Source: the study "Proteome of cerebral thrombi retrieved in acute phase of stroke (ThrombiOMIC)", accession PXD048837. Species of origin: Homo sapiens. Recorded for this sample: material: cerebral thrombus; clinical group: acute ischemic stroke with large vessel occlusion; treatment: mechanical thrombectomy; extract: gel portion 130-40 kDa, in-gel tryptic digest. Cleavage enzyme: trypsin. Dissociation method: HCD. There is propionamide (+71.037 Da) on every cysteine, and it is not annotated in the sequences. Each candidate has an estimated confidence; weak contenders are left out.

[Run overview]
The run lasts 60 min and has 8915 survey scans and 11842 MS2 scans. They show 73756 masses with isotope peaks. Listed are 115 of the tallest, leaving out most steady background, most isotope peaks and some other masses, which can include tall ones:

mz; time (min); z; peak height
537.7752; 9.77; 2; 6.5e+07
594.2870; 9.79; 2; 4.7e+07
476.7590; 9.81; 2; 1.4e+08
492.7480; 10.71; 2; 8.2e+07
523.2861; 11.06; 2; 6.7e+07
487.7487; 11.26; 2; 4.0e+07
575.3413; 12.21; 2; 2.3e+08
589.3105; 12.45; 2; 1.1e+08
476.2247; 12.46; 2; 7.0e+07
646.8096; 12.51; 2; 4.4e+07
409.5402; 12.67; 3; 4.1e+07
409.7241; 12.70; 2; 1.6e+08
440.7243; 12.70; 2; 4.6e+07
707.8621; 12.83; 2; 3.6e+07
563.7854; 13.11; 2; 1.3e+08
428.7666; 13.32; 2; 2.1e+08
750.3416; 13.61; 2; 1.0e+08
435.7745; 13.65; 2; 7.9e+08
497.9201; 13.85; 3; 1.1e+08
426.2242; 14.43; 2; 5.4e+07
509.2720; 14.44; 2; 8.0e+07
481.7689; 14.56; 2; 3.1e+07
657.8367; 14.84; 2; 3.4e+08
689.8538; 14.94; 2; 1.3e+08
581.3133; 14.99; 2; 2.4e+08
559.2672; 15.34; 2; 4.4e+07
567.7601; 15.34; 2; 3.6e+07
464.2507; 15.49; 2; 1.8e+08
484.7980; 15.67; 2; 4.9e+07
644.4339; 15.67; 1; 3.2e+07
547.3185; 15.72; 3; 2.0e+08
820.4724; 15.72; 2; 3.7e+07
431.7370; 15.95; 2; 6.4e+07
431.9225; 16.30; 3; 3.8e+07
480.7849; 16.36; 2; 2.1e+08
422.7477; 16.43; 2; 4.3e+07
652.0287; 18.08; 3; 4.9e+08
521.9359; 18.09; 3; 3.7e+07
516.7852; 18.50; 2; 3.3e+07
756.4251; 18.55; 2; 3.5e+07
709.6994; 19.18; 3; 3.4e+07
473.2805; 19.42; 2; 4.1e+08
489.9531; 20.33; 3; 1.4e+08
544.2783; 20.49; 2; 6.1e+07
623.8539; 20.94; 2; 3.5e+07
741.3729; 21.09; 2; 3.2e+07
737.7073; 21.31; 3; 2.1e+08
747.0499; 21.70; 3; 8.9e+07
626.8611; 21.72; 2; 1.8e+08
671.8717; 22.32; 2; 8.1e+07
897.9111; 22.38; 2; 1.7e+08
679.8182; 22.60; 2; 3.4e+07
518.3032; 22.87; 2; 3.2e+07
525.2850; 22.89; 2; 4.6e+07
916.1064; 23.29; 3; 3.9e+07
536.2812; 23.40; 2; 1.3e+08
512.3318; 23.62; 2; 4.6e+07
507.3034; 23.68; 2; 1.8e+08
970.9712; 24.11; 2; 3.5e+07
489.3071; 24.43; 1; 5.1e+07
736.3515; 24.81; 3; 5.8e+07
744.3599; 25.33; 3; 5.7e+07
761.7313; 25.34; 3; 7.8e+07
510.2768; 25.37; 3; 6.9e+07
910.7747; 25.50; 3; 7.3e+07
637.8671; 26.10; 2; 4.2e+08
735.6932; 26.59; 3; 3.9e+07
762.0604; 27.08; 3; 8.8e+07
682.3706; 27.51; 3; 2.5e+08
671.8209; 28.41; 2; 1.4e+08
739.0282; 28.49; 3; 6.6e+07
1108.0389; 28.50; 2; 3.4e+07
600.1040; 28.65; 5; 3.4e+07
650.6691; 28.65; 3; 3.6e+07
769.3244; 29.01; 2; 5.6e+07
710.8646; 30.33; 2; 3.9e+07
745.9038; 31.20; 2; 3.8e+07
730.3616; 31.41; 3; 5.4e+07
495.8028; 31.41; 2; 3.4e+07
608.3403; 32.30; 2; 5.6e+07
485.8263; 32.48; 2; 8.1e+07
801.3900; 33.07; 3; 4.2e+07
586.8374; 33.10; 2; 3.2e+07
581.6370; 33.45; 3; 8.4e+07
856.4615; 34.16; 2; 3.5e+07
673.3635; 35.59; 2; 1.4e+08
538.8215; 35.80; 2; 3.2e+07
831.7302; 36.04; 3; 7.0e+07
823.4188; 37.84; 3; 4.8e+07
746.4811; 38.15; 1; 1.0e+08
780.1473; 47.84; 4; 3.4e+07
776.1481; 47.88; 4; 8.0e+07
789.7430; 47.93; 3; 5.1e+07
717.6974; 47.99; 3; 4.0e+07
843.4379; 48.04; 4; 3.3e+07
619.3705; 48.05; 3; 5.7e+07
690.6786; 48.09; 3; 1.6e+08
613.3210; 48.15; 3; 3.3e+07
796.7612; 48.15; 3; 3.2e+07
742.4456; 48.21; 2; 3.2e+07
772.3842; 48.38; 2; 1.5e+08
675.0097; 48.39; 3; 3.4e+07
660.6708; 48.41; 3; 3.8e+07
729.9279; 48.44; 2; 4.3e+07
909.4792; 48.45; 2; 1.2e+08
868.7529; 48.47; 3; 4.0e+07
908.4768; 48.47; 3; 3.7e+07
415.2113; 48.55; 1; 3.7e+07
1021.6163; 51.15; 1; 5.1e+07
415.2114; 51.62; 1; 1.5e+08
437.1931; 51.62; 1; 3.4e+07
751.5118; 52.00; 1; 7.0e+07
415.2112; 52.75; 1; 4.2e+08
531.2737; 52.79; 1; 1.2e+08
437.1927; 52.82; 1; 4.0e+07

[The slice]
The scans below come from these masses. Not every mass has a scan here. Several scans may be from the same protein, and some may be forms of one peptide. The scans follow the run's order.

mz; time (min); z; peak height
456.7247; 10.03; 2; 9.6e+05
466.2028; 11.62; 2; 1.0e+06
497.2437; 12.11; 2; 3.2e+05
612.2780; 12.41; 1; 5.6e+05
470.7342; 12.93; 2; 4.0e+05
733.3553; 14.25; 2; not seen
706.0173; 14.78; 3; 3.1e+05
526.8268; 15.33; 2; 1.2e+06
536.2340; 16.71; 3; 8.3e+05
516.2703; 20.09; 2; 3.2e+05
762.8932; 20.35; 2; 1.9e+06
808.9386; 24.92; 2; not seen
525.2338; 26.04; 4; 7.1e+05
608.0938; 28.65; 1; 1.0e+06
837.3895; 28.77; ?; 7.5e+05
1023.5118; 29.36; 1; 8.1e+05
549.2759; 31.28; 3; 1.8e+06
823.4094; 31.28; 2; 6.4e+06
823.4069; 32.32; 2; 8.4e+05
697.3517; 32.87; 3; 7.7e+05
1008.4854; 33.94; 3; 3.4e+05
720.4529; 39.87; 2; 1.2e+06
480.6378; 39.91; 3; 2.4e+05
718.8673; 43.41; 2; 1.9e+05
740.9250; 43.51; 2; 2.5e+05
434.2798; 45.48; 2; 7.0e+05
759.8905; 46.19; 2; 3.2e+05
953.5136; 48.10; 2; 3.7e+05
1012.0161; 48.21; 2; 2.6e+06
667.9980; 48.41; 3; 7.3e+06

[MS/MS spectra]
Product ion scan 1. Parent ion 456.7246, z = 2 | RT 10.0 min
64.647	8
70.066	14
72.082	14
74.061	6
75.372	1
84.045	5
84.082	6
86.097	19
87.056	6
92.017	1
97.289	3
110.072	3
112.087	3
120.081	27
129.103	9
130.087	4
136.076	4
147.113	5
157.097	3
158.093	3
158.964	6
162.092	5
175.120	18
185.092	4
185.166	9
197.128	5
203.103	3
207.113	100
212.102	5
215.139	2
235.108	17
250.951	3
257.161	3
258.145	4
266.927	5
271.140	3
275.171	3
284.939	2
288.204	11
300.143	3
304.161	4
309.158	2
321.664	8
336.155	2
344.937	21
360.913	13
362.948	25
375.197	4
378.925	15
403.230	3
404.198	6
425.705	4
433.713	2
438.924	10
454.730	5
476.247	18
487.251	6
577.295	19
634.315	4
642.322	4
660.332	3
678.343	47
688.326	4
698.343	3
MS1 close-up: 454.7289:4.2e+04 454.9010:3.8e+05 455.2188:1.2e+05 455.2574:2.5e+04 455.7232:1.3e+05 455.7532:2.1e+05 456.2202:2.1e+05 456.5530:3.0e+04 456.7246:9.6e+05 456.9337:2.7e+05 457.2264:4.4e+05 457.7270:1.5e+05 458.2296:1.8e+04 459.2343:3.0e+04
Fragment matches: 207.113 = a2; 678.343 = y6; 577.295 = y5; 175.120 = y1; 235.108 = b2; 72.082 = imm(V); 74.061 = imm(T); 84.045 = imm(E-H2O); 375.197 = y7(2+); 304.161 = y2; 136.076 = imm(Y); 660.332 = y6-H2O; 112.087 = imm(R-NH3); 158.093 = y1-NH3; 336.155 = b3
Candidates:
  YATSVSER [65%]

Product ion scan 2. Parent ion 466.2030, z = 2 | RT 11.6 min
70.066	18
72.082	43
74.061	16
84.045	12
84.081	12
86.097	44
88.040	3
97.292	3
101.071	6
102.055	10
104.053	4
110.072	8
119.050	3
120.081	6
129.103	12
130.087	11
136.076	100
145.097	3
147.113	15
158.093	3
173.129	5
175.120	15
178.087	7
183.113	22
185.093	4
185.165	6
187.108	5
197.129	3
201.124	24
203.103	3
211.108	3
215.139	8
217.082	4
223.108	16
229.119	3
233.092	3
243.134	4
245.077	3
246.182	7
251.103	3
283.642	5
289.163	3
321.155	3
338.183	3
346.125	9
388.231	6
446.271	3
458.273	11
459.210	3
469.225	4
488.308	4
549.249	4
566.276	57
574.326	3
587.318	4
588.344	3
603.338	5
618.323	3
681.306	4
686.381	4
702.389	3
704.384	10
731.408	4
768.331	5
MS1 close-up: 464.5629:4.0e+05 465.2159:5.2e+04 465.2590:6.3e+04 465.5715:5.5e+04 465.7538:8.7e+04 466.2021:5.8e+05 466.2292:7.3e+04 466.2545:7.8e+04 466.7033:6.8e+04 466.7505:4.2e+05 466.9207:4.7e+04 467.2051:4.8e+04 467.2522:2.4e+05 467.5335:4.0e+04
Fragment matches: 136.076 = imm(Y); 566.276 = y4; 70.066 = imm(P); 223.108 = a2; 175.120 = y1; 768.331 = y6; 283.642 = y4(2+); 681.306 = y5; 549.249 = y4-NH3; 104.053 = imm(M); 469.225 = y3; 251.103 = b2; 338.183 = y2; 321.155 = y2-NH3; 158.093 = y1-NH3; 233.092 = b2-H2O; 88.040 = imm(D)
Candidates:
  YSDPMYR [99%]

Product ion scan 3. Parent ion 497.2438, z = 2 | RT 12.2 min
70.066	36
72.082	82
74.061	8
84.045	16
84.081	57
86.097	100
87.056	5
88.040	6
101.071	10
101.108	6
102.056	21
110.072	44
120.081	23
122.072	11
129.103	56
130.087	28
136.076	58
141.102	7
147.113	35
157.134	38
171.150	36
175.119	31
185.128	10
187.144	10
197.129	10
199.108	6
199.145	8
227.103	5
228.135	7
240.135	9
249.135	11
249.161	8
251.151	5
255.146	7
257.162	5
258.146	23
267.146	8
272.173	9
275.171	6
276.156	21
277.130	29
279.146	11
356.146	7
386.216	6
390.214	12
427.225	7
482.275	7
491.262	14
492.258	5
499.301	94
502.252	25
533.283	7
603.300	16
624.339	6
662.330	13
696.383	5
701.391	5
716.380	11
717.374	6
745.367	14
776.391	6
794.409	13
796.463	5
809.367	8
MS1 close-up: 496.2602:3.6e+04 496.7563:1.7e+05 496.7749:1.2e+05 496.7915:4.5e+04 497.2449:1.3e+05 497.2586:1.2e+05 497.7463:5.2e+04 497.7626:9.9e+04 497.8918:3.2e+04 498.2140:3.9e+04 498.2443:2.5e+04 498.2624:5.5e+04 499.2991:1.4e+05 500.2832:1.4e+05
Fragment matches: 86.097 = imm(L/I); 157.134 = a2; 70.066 = imm(P); 175.119 = y1; 120.081 = imm(F); 102.056 = imm(E); 84.045 = imm(E-H2O); 745.367 = y6-CH4SO; 662.330 = y5; 185.128 = b2; 272.173 = y2; 809.367 = y6; 267.146 = y4(2+); 255.146 = y2-NH3; 533.283 = y4; 386.216 = y3; 87.056 = imm(N)
Candidates:
  AIM(+15.99)EFNPR [99%]

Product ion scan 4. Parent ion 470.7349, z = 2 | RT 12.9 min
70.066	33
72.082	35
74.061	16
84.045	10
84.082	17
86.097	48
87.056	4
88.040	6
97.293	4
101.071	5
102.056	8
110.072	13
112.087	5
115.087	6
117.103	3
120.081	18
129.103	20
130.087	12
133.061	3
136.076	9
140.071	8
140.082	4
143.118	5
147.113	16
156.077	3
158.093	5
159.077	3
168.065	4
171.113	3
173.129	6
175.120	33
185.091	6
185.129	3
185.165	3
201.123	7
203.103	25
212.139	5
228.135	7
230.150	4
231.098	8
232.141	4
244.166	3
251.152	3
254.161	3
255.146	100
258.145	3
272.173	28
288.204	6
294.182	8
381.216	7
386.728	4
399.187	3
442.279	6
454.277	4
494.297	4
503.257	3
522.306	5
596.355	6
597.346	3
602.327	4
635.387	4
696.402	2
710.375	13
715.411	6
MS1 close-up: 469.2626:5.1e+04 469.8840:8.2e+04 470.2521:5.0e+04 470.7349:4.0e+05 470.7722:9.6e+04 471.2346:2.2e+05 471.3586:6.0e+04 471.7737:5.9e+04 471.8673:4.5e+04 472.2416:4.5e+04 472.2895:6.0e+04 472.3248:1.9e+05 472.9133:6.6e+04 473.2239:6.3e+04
Fragment matches: 86.097 = imm(L/I); 203.103 = a2; 129.103 = y1-H2O; 120.081 = imm(F); 84.082 = imm(K-NH3); 147.113 = y1; 74.061 = a1; 710.375 = y6; 130.087 = y1-NH3; 84.045 = imm(E-H2O); 102.056 = imm(E); 294.182 = y2; 231.098 = b2; 381.216 = y3; 88.040 = imm(D); 494.297 = y4
Candidates:
  TETDLSFK [95%]
  TTEDLSFK [5%]
More than one sequence is compatible with the scan.

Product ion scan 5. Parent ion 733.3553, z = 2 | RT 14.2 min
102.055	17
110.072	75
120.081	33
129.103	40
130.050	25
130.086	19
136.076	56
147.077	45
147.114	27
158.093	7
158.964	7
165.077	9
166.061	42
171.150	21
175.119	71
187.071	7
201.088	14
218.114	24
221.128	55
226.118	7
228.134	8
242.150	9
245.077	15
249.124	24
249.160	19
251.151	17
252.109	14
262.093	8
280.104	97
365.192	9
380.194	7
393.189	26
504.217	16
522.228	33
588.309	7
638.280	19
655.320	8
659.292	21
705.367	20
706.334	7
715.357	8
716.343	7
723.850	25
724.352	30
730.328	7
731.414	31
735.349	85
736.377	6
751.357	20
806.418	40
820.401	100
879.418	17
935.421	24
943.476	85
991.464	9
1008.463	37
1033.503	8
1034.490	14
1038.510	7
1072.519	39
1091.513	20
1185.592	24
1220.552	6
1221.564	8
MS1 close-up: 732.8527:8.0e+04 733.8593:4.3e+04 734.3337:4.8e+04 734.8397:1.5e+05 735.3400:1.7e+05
Fragment matches: 175.119 = y1; 120.081 = imm(F); 724.352 = p-H2O(2+); 102.055 = a1; 1034.490 = b9; 1221.564 = b10 13C; 158.093 = y1-NH3; 1220.552 = b10
Candidates:
  EKDFNTALDWAR [60%]

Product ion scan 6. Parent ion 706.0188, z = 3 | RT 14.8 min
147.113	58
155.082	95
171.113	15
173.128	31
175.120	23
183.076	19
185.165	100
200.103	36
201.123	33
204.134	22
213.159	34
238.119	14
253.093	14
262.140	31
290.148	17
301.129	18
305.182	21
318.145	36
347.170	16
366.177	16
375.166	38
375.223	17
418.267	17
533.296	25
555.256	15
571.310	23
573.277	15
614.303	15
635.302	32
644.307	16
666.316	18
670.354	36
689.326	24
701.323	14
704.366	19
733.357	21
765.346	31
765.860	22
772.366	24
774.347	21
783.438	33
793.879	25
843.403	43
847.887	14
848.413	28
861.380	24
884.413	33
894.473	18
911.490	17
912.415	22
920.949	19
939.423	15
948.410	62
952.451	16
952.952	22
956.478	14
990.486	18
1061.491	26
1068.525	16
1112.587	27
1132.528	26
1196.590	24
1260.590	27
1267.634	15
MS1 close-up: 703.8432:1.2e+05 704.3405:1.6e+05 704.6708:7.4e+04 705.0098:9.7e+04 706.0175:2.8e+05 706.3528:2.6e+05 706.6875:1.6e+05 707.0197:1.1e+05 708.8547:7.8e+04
Fragment matches: 185.165 = a2; 948.410 = y8; 147.113 = y1; 375.166 = internal-PGYG; 318.145 = internal-PGY; 200.103 = internal-AGA; 213.159 = b2; 884.413 = y8-CH4SO; 635.302 = y19(3+); 262.140 = y2; 1260.590 = y12; 1061.491 = y9; 1132.528 = y10; 793.879 = y16(2+); 1196.590 = y12-CH4SO; 861.380 = y7; 952.952 = y19(2+) 13C; 774.347 = y6; 666.316 = y13(2+); 375.223 = y3; 952.451 = y19(2+); 1267.634 = y13-CH4SO
Candidates:
  IVPGYGPTAGAAISSHM(+15.99)DIDK [98%]

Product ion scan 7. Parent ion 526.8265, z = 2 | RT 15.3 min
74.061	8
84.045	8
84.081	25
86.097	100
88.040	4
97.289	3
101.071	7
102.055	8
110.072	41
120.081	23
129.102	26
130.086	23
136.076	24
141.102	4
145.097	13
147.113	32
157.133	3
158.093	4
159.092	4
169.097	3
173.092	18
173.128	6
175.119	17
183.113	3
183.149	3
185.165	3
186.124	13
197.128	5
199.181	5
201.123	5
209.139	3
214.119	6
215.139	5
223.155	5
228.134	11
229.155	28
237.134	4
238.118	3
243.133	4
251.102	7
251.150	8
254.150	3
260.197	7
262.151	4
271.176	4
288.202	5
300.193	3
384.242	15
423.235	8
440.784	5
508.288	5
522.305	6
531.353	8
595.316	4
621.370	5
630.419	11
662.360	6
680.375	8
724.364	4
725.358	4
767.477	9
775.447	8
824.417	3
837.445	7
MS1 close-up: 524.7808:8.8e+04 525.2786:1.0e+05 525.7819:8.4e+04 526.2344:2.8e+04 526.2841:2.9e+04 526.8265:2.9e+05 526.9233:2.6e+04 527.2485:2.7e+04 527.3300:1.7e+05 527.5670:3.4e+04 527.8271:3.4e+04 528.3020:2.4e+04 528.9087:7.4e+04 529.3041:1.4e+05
Fragment matches: 86.097 = imm(L/I); 110.072 = imm(H); 147.113 = y1; 129.102 = y1-H2O; 84.081 = imm(K-NH3); 130.086 = y1-NH3; 173.092 = b2; 384.242 = y7(2+); 145.097 = a2; 630.419 = y6; 767.477 = y7; 531.353 = y5; 251.150 = internal-LH; 423.235 = b4; 74.061 = a1; 775.447 = b8-H2O; 680.375 = b7; 260.197 = y2; 522.305 = b5; 173.128 = internal-SL-CO; 662.360 = b7-H2O; 223.155 = internal-LH-CO; 440.784 = y8(2+); 201.123 = internal-SL; 237.134 = internal-HV; 209.139 = internal-HV-CO; 183.113 = internal-SL-H2O
Candidates:
  TALHVASLIK [99%]

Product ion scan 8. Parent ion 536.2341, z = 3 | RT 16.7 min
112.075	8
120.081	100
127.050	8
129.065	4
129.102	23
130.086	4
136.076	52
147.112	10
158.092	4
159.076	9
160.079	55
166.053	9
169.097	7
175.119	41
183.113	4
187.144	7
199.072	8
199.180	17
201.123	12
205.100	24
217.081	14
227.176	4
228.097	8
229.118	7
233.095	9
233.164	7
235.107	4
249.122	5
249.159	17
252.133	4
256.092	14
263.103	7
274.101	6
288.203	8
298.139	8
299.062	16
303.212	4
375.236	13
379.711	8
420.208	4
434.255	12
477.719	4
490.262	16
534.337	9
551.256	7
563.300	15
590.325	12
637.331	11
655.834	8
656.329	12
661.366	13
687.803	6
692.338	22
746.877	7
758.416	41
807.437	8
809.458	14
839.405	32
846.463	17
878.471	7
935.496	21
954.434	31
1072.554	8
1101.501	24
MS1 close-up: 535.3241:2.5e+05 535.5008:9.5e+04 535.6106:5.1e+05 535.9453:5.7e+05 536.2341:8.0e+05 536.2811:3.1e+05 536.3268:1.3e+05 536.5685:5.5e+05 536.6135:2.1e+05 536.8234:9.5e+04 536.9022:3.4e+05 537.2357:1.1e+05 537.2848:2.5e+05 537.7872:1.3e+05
Fragment matches: 120.081 = imm(F); 175.119 = y1; 839.405 = y6; 954.434 = y7; 1101.501 = y8; 205.100 = a2; 692.338 = y5; 563.300 = y4; 256.092 = internal-GSE-H2O; 434.255 = y3; 233.095 = b2; 551.256 = y8(2+); 274.101 = internal-GSE; 687.803 = y11(2+); 158.092 = y1-NH3; 477.719 = y7(2+); 420.208 = y6(2+); 303.212 = y2
Candidates:
  MTGSEFDFEEMKR [99%]
Likely co-fragmented peptide: LYQQHGAGLFDVTR, 3+, precursor 535.61. Ions: 375.236 = y3; 490.262 = y4; 637.331 = y5; 807.437 = y7; 878.471 = y8; 935.496 = y9; 1072.554 = y10

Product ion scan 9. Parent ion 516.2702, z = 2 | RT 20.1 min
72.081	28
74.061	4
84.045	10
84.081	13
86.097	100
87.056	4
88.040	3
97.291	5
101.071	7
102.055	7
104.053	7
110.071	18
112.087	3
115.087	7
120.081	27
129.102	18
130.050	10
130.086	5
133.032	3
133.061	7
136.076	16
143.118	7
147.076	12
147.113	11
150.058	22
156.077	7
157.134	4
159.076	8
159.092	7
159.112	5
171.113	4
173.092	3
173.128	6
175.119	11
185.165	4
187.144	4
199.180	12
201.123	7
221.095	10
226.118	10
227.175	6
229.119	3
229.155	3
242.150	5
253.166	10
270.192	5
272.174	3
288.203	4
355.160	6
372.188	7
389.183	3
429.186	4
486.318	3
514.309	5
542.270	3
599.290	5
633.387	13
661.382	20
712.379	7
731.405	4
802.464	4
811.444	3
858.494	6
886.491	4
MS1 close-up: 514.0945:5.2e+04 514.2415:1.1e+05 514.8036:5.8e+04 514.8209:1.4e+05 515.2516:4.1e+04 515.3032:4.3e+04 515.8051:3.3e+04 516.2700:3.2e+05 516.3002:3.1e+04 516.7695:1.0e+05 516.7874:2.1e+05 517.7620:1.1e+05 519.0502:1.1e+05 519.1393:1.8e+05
Fragment matches: 86.097 = imm(L/I); 72.081 = imm(V); 150.058 = y1; 110.071 = imm(H); 136.076 = imm(Y); 84.045 = imm(Q-NH3); 221.095 = y2; 101.071 = imm(Q); 104.053 = imm(M); 712.379 = b6; 599.290 = b5; 429.186 = b3; 542.270 = b4; 811.444 = b7
Candidates:
  YQHIGLVAM [85%]

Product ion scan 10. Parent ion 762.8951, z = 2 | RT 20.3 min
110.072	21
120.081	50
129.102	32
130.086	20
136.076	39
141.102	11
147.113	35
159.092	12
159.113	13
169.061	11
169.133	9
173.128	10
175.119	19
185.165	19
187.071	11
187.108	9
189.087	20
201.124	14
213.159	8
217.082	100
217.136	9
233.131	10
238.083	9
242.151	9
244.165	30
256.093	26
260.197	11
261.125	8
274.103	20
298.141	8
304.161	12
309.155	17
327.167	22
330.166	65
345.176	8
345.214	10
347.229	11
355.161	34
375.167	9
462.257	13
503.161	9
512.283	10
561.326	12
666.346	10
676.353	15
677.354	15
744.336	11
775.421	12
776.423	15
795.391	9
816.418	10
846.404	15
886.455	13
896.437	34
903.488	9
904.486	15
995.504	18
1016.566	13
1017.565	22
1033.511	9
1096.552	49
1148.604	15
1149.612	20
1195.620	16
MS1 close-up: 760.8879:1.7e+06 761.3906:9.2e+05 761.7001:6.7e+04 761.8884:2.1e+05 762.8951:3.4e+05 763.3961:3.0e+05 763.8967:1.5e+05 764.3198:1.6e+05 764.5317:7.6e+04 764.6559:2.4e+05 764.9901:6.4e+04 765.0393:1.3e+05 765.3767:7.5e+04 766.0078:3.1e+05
Fragment matches: 217.082 = b2; 330.166 = b3; 120.081 = imm(F); 1096.552 = y10; 147.113 = y1; 896.437 = y8; 129.102 = y1-H2O; 244.165 = y2; 189.087 = a2; 130.086 = y1-NH3; 995.504 = y9; 1195.620 = y11; 666.346 = y6; 345.214 = y3; 795.391 = y7
Candidates:
  SELVTVTESFSTPK [99%]

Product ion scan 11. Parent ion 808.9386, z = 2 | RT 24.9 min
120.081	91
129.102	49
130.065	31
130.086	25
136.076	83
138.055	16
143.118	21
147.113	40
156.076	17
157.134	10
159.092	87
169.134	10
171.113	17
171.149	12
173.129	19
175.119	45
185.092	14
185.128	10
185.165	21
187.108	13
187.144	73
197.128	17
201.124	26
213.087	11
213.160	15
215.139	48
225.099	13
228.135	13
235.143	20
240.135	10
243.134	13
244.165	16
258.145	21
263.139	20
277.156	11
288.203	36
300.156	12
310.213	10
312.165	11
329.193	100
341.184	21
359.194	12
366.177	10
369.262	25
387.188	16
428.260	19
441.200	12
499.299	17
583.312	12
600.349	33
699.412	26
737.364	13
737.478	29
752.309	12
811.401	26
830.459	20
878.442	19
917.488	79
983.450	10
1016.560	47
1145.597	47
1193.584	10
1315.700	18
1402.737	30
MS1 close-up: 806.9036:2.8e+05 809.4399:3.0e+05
Fragment matches: 329.193 = y3; 917.488 = y9; 187.144 = a2; 215.139 = b2; 1145.597 = y11; 1016.560 = y10; 175.119 = y1; 600.349 = y6; 1402.737 = y14; 699.412 = y7; 258.145 = internal-LSG; 341.184 = b4-H2O; 830.459 = y8; 428.260 = y4; 1315.700 = y13; 499.299 = y5; 197.128 = b2-H2O; 387.188 = internal-SGLE; 359.194 = b4; 300.156 = internal-GLE; 583.312 = b6-H2O; 312.165 = y3-NH3; 240.135 = internal-LSG-H2O
Candidates:
  TLSGLEVSMVTAVPGR [99%]

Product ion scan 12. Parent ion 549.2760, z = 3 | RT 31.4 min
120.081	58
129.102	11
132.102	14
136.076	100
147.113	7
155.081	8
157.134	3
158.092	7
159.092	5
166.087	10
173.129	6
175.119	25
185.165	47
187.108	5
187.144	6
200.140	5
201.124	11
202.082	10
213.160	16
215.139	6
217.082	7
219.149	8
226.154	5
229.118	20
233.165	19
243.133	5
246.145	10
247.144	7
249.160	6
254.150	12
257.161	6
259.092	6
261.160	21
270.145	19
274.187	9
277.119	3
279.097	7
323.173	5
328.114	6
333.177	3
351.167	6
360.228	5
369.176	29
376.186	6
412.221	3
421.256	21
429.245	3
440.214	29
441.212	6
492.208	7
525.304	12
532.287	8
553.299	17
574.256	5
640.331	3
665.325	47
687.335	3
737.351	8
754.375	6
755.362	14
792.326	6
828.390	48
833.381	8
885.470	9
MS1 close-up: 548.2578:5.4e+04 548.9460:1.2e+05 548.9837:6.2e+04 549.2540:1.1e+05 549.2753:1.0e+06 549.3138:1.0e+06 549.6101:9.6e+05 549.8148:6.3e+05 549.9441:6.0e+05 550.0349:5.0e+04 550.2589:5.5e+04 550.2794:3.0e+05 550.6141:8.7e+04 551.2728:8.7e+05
Fragment matches: 136.076 = imm(Y); 120.081 = imm(F); 828.390 = y6; 665.325 = y5; 175.119 = y1; 261.160 = b2; 421.256 = y3; 229.118 = internal-VE; 233.165 = a2; 201.124 = internal-SI; 274.187 = y2; 532.287 = y4-H2O; 219.149 = internal-FV-CO; 247.144 = internal-FV; 279.097 = internal-YD; 217.082 = internal-ES; 158.092 = y1-NH3; 257.161 = y2-NH3; 376.186 = internal-FVE; 173.129 = internal-SI-CO; 259.092 = internal-EE; 360.228 = b3; 277.119 = internal-EF; 687.335 = b6-H2O
Candidates:
  IFVEESIYDEFVR [99%]

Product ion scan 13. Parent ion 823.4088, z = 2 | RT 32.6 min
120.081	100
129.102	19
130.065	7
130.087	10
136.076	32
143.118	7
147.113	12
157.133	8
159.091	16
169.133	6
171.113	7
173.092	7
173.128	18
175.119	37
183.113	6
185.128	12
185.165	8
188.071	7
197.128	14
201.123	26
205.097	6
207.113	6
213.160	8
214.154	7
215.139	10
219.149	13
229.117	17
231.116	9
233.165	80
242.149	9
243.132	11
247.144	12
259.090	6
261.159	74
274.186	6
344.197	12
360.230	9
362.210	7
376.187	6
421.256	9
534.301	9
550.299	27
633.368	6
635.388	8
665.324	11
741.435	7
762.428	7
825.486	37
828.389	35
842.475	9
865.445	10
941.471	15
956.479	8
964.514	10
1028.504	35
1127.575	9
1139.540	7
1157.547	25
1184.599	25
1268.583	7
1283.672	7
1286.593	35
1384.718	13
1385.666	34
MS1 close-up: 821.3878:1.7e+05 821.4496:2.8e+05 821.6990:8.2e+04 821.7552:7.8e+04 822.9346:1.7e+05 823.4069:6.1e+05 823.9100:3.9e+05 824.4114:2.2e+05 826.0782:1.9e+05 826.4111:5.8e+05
Same neutral mass as scan 12, at another charge. The peaks in common include that scan's b2, b3, y1, y2, y3, y5 and y6.
Fragment matches: 120.081 = imm(F); 233.165 = a2; 261.159 = b2; 175.119 = y1; 1028.504 = y8; 1286.593 = y10; 828.389 = y6; 1385.666 = y11; 136.076 = imm(Y); 550.299 = y4; 201.123 = internal-SI; 1157.547 = y9; 173.128 = internal-SI-CO; 229.117 = internal-VE; 941.471 = y7; 219.149 = internal-FV-CO; 247.144 = internal-FV; 665.324 = y5; 360.230 = b3; 421.256 = y3; 1139.540 = y9-H2O; 1268.583 = y10-H2O; 259.090 = internal-EE; 183.113 = internal-SI-H2O; 274.186 = y2; 376.187 = internal-FVE
Candidates:
  IFVEESIYDEFVR [99%]

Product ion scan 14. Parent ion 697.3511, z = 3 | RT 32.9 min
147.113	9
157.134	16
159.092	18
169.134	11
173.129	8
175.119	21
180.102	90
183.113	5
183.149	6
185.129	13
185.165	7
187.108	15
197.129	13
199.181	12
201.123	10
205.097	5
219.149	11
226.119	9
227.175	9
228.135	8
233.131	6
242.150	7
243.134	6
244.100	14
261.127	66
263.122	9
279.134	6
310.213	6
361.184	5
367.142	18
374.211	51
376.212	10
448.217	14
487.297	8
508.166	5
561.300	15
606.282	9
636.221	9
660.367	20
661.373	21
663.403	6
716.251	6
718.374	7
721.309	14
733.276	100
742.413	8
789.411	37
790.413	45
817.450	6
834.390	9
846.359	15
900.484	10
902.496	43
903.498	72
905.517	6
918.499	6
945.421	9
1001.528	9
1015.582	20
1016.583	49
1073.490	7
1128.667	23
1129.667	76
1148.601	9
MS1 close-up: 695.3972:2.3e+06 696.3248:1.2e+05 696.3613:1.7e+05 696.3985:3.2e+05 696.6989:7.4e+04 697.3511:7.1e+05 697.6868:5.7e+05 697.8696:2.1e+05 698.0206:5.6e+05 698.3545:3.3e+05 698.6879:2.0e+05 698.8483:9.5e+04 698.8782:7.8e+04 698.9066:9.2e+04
Fragment matches: none
Candidates: no peptide assigned

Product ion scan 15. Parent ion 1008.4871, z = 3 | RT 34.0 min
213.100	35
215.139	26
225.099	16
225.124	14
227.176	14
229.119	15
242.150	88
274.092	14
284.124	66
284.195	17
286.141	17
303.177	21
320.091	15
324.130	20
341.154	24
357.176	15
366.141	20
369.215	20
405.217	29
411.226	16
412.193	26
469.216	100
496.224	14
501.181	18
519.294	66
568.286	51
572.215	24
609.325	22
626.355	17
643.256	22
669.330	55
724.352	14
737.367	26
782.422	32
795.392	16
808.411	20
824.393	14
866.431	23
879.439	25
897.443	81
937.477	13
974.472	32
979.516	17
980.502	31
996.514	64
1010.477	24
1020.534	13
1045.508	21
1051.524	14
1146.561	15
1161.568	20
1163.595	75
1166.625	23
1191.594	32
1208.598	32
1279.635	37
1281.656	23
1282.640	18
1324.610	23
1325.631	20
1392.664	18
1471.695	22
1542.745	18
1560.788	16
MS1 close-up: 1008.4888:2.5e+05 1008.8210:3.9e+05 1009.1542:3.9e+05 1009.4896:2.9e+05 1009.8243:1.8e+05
Fragment matches: 469.216 = y5; 242.150 = b2; 897.443 = y9; 996.514 = y10; 669.330 = y7; 568.286 = y6; 213.100 = y2; 782.422 = y8; 405.217 = b3; 737.367 = b6; 215.139 = internal-LT; 412.193 = y4; 879.439 = y17(2+); 341.154 = y3; 1281.656 = y13; 1166.625 = y12; 324.130 = y3-NH3; 286.141 = internal-DGL; 229.119 = internal-DL; 357.176 = internal-QDL; 320.091 = internal-M(+15.99)DG; 496.224 = internal-QYFG; 824.393 = b7; 225.124 = b2-NH3; 937.477 = b8
Candidates:
  LQYFGQSLSGGQDLTM(+15.99)DGLVDLTVGAQGH [99%]

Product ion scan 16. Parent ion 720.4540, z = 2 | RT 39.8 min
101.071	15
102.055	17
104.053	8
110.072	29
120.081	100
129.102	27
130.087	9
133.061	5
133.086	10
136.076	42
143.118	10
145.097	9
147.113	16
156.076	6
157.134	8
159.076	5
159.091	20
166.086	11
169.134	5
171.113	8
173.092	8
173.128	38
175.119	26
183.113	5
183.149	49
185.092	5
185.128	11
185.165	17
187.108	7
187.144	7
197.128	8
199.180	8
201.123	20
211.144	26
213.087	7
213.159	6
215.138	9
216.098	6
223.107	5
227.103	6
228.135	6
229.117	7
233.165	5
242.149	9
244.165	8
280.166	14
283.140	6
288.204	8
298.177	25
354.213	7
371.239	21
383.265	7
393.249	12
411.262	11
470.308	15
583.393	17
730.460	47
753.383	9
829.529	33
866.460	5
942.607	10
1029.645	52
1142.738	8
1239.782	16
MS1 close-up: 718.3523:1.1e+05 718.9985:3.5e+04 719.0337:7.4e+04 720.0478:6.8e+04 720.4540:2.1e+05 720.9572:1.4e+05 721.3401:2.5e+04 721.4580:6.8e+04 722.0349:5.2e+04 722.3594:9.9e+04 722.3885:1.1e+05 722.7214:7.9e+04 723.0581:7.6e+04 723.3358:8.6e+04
Fragment matches: 120.081 = imm(F); 1029.645 = y9; 183.149 = internal-LP-CO; 730.460 = y6; 173.128 = a2; 829.529 = y7; 211.144 = internal-LP; 175.119 = y1; 298.177 = b3; 371.239 = y3; 201.123 = b2; 583.393 = y5; 185.165 = internal-LV-CO; 1239.782 = y11; 470.308 = y4; 280.166 = b3-H2O; 393.249 = b4-H2O; 411.262 = b4; 942.607 = y8; 1142.738 = y10; 197.128 = internal-VP; 354.213 = y3-NH3; 383.265 = a4; 213.159 = internal-LV; 169.134 = internal-VP-CO; 183.113 = b2-H2O
Candidates:
  SLPISLVFLVPVR [99%]

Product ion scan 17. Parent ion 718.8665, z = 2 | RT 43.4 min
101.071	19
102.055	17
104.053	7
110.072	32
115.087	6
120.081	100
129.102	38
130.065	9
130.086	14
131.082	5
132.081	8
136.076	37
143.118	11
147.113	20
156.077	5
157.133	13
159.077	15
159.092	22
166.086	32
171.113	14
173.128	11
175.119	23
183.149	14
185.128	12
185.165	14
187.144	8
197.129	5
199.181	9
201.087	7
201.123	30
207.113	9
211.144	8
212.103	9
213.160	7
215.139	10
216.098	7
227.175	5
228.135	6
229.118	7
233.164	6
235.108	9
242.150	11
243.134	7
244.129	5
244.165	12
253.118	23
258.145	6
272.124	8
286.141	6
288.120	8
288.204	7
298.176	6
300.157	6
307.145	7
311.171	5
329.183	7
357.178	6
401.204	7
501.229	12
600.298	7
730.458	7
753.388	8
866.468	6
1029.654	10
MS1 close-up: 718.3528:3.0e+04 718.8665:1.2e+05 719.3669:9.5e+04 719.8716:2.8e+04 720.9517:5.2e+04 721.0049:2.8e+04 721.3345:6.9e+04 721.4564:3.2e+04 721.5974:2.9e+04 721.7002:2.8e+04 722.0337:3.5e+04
Fragment matches: 120.081 = imm(F); 166.086 = y1; 253.118 = y2; 102.055 = imm(E); 501.229 = b6; 242.150 = internal-AAV; 235.108 = y2-H2O; 288.120 = internal-SAE; 272.124 = b3; 401.204 = internal-ISAE; 600.298 = b7; 329.183 = internal-VSAA; 258.145 = internal-VSA; 244.129 = a3
Candidates:
  DGVSAAVISAELASF [80%]

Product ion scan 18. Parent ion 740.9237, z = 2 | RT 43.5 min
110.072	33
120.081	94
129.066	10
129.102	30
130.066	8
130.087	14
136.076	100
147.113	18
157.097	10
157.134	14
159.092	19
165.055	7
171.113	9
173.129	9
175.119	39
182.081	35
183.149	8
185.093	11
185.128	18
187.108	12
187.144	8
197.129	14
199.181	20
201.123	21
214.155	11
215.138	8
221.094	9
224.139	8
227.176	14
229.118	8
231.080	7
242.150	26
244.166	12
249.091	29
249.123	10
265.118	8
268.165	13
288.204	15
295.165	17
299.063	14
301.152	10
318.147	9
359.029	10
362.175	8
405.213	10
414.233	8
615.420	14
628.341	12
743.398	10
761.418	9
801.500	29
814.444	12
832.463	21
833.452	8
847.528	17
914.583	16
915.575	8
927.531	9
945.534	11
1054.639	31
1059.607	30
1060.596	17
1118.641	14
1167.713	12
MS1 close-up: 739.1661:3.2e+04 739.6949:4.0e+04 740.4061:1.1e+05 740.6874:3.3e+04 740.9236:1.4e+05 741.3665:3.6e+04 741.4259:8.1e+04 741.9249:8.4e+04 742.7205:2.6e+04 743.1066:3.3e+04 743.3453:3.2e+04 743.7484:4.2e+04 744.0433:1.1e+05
Fragment matches: 136.076 = imm(Y); 120.081 = imm(F); 182.081 = y1; 832.463 = b8; 185.128 = b2; 295.165 = y2; 157.134 = a2; 268.165 = b3-H2O; 814.444 = b8-H2O; 945.534 = b9; 405.213 = y3-H2O; 301.152 = internal-TQA; 927.531 = b9-H2O; 761.418 = b7; 414.233 = internal-TQAL
Candidates:
  LATFVTQALIQLY [99%]

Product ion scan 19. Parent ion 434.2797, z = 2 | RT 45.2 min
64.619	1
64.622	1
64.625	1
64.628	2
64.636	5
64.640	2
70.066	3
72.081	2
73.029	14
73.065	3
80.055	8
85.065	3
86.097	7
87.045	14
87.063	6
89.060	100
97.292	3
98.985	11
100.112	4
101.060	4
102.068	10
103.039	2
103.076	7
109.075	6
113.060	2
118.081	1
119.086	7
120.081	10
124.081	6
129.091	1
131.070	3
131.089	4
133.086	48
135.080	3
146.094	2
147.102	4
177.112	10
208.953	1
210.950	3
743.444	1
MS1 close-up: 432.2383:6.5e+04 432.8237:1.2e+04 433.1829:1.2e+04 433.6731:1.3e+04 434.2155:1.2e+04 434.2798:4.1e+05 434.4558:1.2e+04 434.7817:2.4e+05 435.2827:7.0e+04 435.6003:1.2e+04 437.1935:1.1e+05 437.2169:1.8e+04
Fragment matches: none
Candidates: none found

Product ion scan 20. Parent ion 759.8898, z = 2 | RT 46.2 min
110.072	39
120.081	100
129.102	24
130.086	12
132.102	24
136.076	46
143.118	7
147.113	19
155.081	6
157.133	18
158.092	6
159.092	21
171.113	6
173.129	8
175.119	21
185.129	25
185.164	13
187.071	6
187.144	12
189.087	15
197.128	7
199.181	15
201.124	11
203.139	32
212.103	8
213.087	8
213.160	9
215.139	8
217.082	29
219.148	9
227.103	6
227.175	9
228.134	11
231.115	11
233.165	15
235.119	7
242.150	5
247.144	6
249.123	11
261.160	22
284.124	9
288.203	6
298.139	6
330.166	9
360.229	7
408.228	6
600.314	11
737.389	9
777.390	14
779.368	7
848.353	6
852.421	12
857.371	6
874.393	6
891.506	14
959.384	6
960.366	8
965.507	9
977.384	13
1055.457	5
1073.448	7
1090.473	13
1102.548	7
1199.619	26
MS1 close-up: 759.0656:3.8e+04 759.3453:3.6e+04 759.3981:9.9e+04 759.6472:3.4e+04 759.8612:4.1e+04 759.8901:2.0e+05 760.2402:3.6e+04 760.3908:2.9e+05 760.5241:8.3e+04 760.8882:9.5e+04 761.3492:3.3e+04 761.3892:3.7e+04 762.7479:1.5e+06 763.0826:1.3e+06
Fragment matches: 203.139 = y2; 217.082 = b2; 185.129 = y2-H2O; 132.102 = y1; 189.087 = a2; 977.384 = b9; 1090.473 = b10; 330.166 = b3; 960.366 = b9-NH3; 1073.448 = b10-NH3; 848.353 = b8; 959.384 = b9-H2O
Candidates:
  SELSGNMEELILAL [99%]

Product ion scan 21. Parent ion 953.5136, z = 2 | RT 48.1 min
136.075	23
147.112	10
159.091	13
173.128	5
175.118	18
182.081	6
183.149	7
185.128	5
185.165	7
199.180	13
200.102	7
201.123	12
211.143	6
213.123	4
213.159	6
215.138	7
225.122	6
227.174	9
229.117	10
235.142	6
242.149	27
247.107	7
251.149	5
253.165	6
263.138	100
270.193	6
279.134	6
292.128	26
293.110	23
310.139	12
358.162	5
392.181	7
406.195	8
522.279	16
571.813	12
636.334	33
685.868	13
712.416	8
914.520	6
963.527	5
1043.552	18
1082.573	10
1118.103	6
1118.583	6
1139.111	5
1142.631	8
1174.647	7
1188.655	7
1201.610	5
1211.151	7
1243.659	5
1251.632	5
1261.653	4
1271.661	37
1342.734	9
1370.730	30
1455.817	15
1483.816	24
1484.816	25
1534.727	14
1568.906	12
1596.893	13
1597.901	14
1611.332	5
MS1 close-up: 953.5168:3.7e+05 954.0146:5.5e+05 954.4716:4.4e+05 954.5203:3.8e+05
Fragment matches: 1271.661 = b11; 636.334 = b11(2+); 1370.730 = b12; 292.128 = y2-H2O; 1484.816 = b13 13C; 1483.816 = b13; 136.075 = imm(Y); 293.110 = y2-NH3; 1043.552 = b9; 522.279 = b9(2+); 1455.817 = a13; 1597.901 = b14 13C; 685.868 = b12(2+); 1596.893 = b14; 310.139 = y2; 571.813 = b10(2+); 1568.906 = a14; 1342.734 = a12; 406.195 = y3-NH3; 270.193 = b2; 253.165 = b2-NH3; 182.081 = y1; 358.162 = internal-EEV; 1243.659 = a11
Candidates:
  IRPLGFTEEVEVILQY [90%]

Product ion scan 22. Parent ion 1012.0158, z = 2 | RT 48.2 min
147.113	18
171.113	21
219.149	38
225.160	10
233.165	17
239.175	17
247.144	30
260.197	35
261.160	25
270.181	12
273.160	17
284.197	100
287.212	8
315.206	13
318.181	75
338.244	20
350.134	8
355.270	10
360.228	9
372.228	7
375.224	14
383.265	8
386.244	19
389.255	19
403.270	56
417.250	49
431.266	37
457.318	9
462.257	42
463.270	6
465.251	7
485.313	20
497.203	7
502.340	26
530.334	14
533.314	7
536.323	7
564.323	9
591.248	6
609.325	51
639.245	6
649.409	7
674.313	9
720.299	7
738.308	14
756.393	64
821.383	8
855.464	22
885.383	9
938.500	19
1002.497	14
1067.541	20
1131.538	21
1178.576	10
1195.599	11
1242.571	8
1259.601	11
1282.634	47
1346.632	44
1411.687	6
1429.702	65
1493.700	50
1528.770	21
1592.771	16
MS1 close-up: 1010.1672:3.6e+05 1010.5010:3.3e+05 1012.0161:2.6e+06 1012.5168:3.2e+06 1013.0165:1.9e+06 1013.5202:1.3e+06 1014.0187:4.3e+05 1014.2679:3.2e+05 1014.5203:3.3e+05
Fragment matches: 284.197 = b3; 318.181 = internal-GLF; 1429.702 = y12-CH4SO; 756.393 = y6; 403.270 = a4; 609.325 = y5; 1493.700 = y12; 417.250 = internal-GLFV; 1282.634 = y11-CH4SO; 1346.632 = y11; 462.257 = y4; 219.149 = internal-FV-CO; 431.266 = b4; 260.197 = y2; 247.144 = internal-FV; 502.340 = a5; 261.160 = internal-LF; 855.464 = y7; 1528.770 = y13-CH4SO; 171.113 = b2; 1131.538 = y9; 1067.541 = y9-CH4SO; 938.500 = y8-CH4SO; 147.113 = y1; 233.165 = internal-LF-CO; 1592.771 = y13; 1002.497 = y8; 530.334 = b5; 375.224 = y3; 1195.599 = y10-CH4SO; 1259.601 = y10; 360.228 = internal-LFV; 1242.571 = y10-NH3; 350.134 = internal-FSD; 497.203 = internal-FFSD
Candidates:
  LGLFVFSQEM(+15.99)VFFSDLK [99%]

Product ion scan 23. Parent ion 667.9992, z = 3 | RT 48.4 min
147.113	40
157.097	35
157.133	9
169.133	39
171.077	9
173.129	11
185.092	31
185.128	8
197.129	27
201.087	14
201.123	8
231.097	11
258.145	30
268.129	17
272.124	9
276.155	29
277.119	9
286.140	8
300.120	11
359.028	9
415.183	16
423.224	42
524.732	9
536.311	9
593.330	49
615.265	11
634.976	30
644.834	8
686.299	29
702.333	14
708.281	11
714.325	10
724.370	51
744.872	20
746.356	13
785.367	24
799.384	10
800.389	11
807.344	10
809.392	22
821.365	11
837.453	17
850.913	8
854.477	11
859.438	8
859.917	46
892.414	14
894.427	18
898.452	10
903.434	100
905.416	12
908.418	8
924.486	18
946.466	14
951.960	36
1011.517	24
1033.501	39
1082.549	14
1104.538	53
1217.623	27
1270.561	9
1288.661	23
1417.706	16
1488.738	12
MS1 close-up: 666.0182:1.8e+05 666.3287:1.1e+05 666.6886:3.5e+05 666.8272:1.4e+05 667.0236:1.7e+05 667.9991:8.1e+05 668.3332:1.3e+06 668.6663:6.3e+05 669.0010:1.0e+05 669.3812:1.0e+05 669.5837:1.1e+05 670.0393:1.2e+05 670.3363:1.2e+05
Fragment matches: none
Candidates: unassigned

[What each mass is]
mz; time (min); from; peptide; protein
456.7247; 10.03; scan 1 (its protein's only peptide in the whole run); YATSVSER (uncertain); RAB11FIP1, if the peptide is right (rests on one peptide)
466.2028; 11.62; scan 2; YSDPMYR; THBS1
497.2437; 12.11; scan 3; AIM(+15.99)EFNPR; ITGAM
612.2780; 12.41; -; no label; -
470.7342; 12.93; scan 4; TETDLSFK; SRC
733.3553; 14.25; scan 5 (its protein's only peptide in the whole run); EKDFNTALDWAR (uncertain); SAMD9L, if the peptide is right (rests on one peptide)
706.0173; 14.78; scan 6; IVPGYGPTAGAAISSHM(+15.99)DIDK; ALDH1A1
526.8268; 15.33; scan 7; TALHVASLIK; ALDH1A1
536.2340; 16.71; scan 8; MTGSEFDFEEMKR; GDI2
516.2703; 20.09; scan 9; YQHIGLVAM; ITGAM
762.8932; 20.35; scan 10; SELVTVTESFSTPK; PECAM1
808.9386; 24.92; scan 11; TLSGLEVSMVTAVPGR; GSR
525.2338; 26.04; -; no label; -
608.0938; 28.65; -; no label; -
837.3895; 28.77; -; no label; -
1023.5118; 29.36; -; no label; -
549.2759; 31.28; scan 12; IFVEESIYDEFVR; ALDH1A1
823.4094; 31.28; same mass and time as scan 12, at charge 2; IFVEESIYDEFVR; ALDH1A1
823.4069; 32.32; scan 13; IFVEESIYDEFVR; ALDH1A1
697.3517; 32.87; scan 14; no label; -
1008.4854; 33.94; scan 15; LQYFGQSLSGGQDLTM(+15.99)DGLVDLTVGAQGH; ITGAM
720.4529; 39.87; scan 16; SLPISLVFLVPVR; ITGAM
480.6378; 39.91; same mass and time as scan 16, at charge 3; SLPISLVFLVPVR; ITGAM
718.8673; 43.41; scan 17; DGVSAAVISAELASF (uncertain); PGM2, if the peptide is right
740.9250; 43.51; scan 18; LATFVTQALIQLY; XPO7
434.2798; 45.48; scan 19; no label; -
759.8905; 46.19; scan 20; SELSGNMEELILAL; ANXA7
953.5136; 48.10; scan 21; IRPLGFTEEVEVILQY; ITGB1
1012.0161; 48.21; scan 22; LGLFVFSQEM(+15.99)VFFSDLK; THBS1
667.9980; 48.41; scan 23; no label; -

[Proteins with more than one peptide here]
- Scans 2 and 22: 2 peptides of Thrombospondin-1 (THBS1, P07996). These scans cover residues 669-675 and 1148-1164 of its 1170 residues.
- Scans 3, 9, 15 and 16: 4 peptides of Integrin alpha-M (ITGAM, P11215). These scans cover residues 426-434, 580-608, 622-629 and 964-976 of its 1152 residues.
- Scans 6, 7, 12 and 13: 3 peptides of Aldehyde dehydrogenase 1A1 (ALDH1A1, P00352). These scans cover residues 201-210, 221-241 and 309-321 of its 501 residues.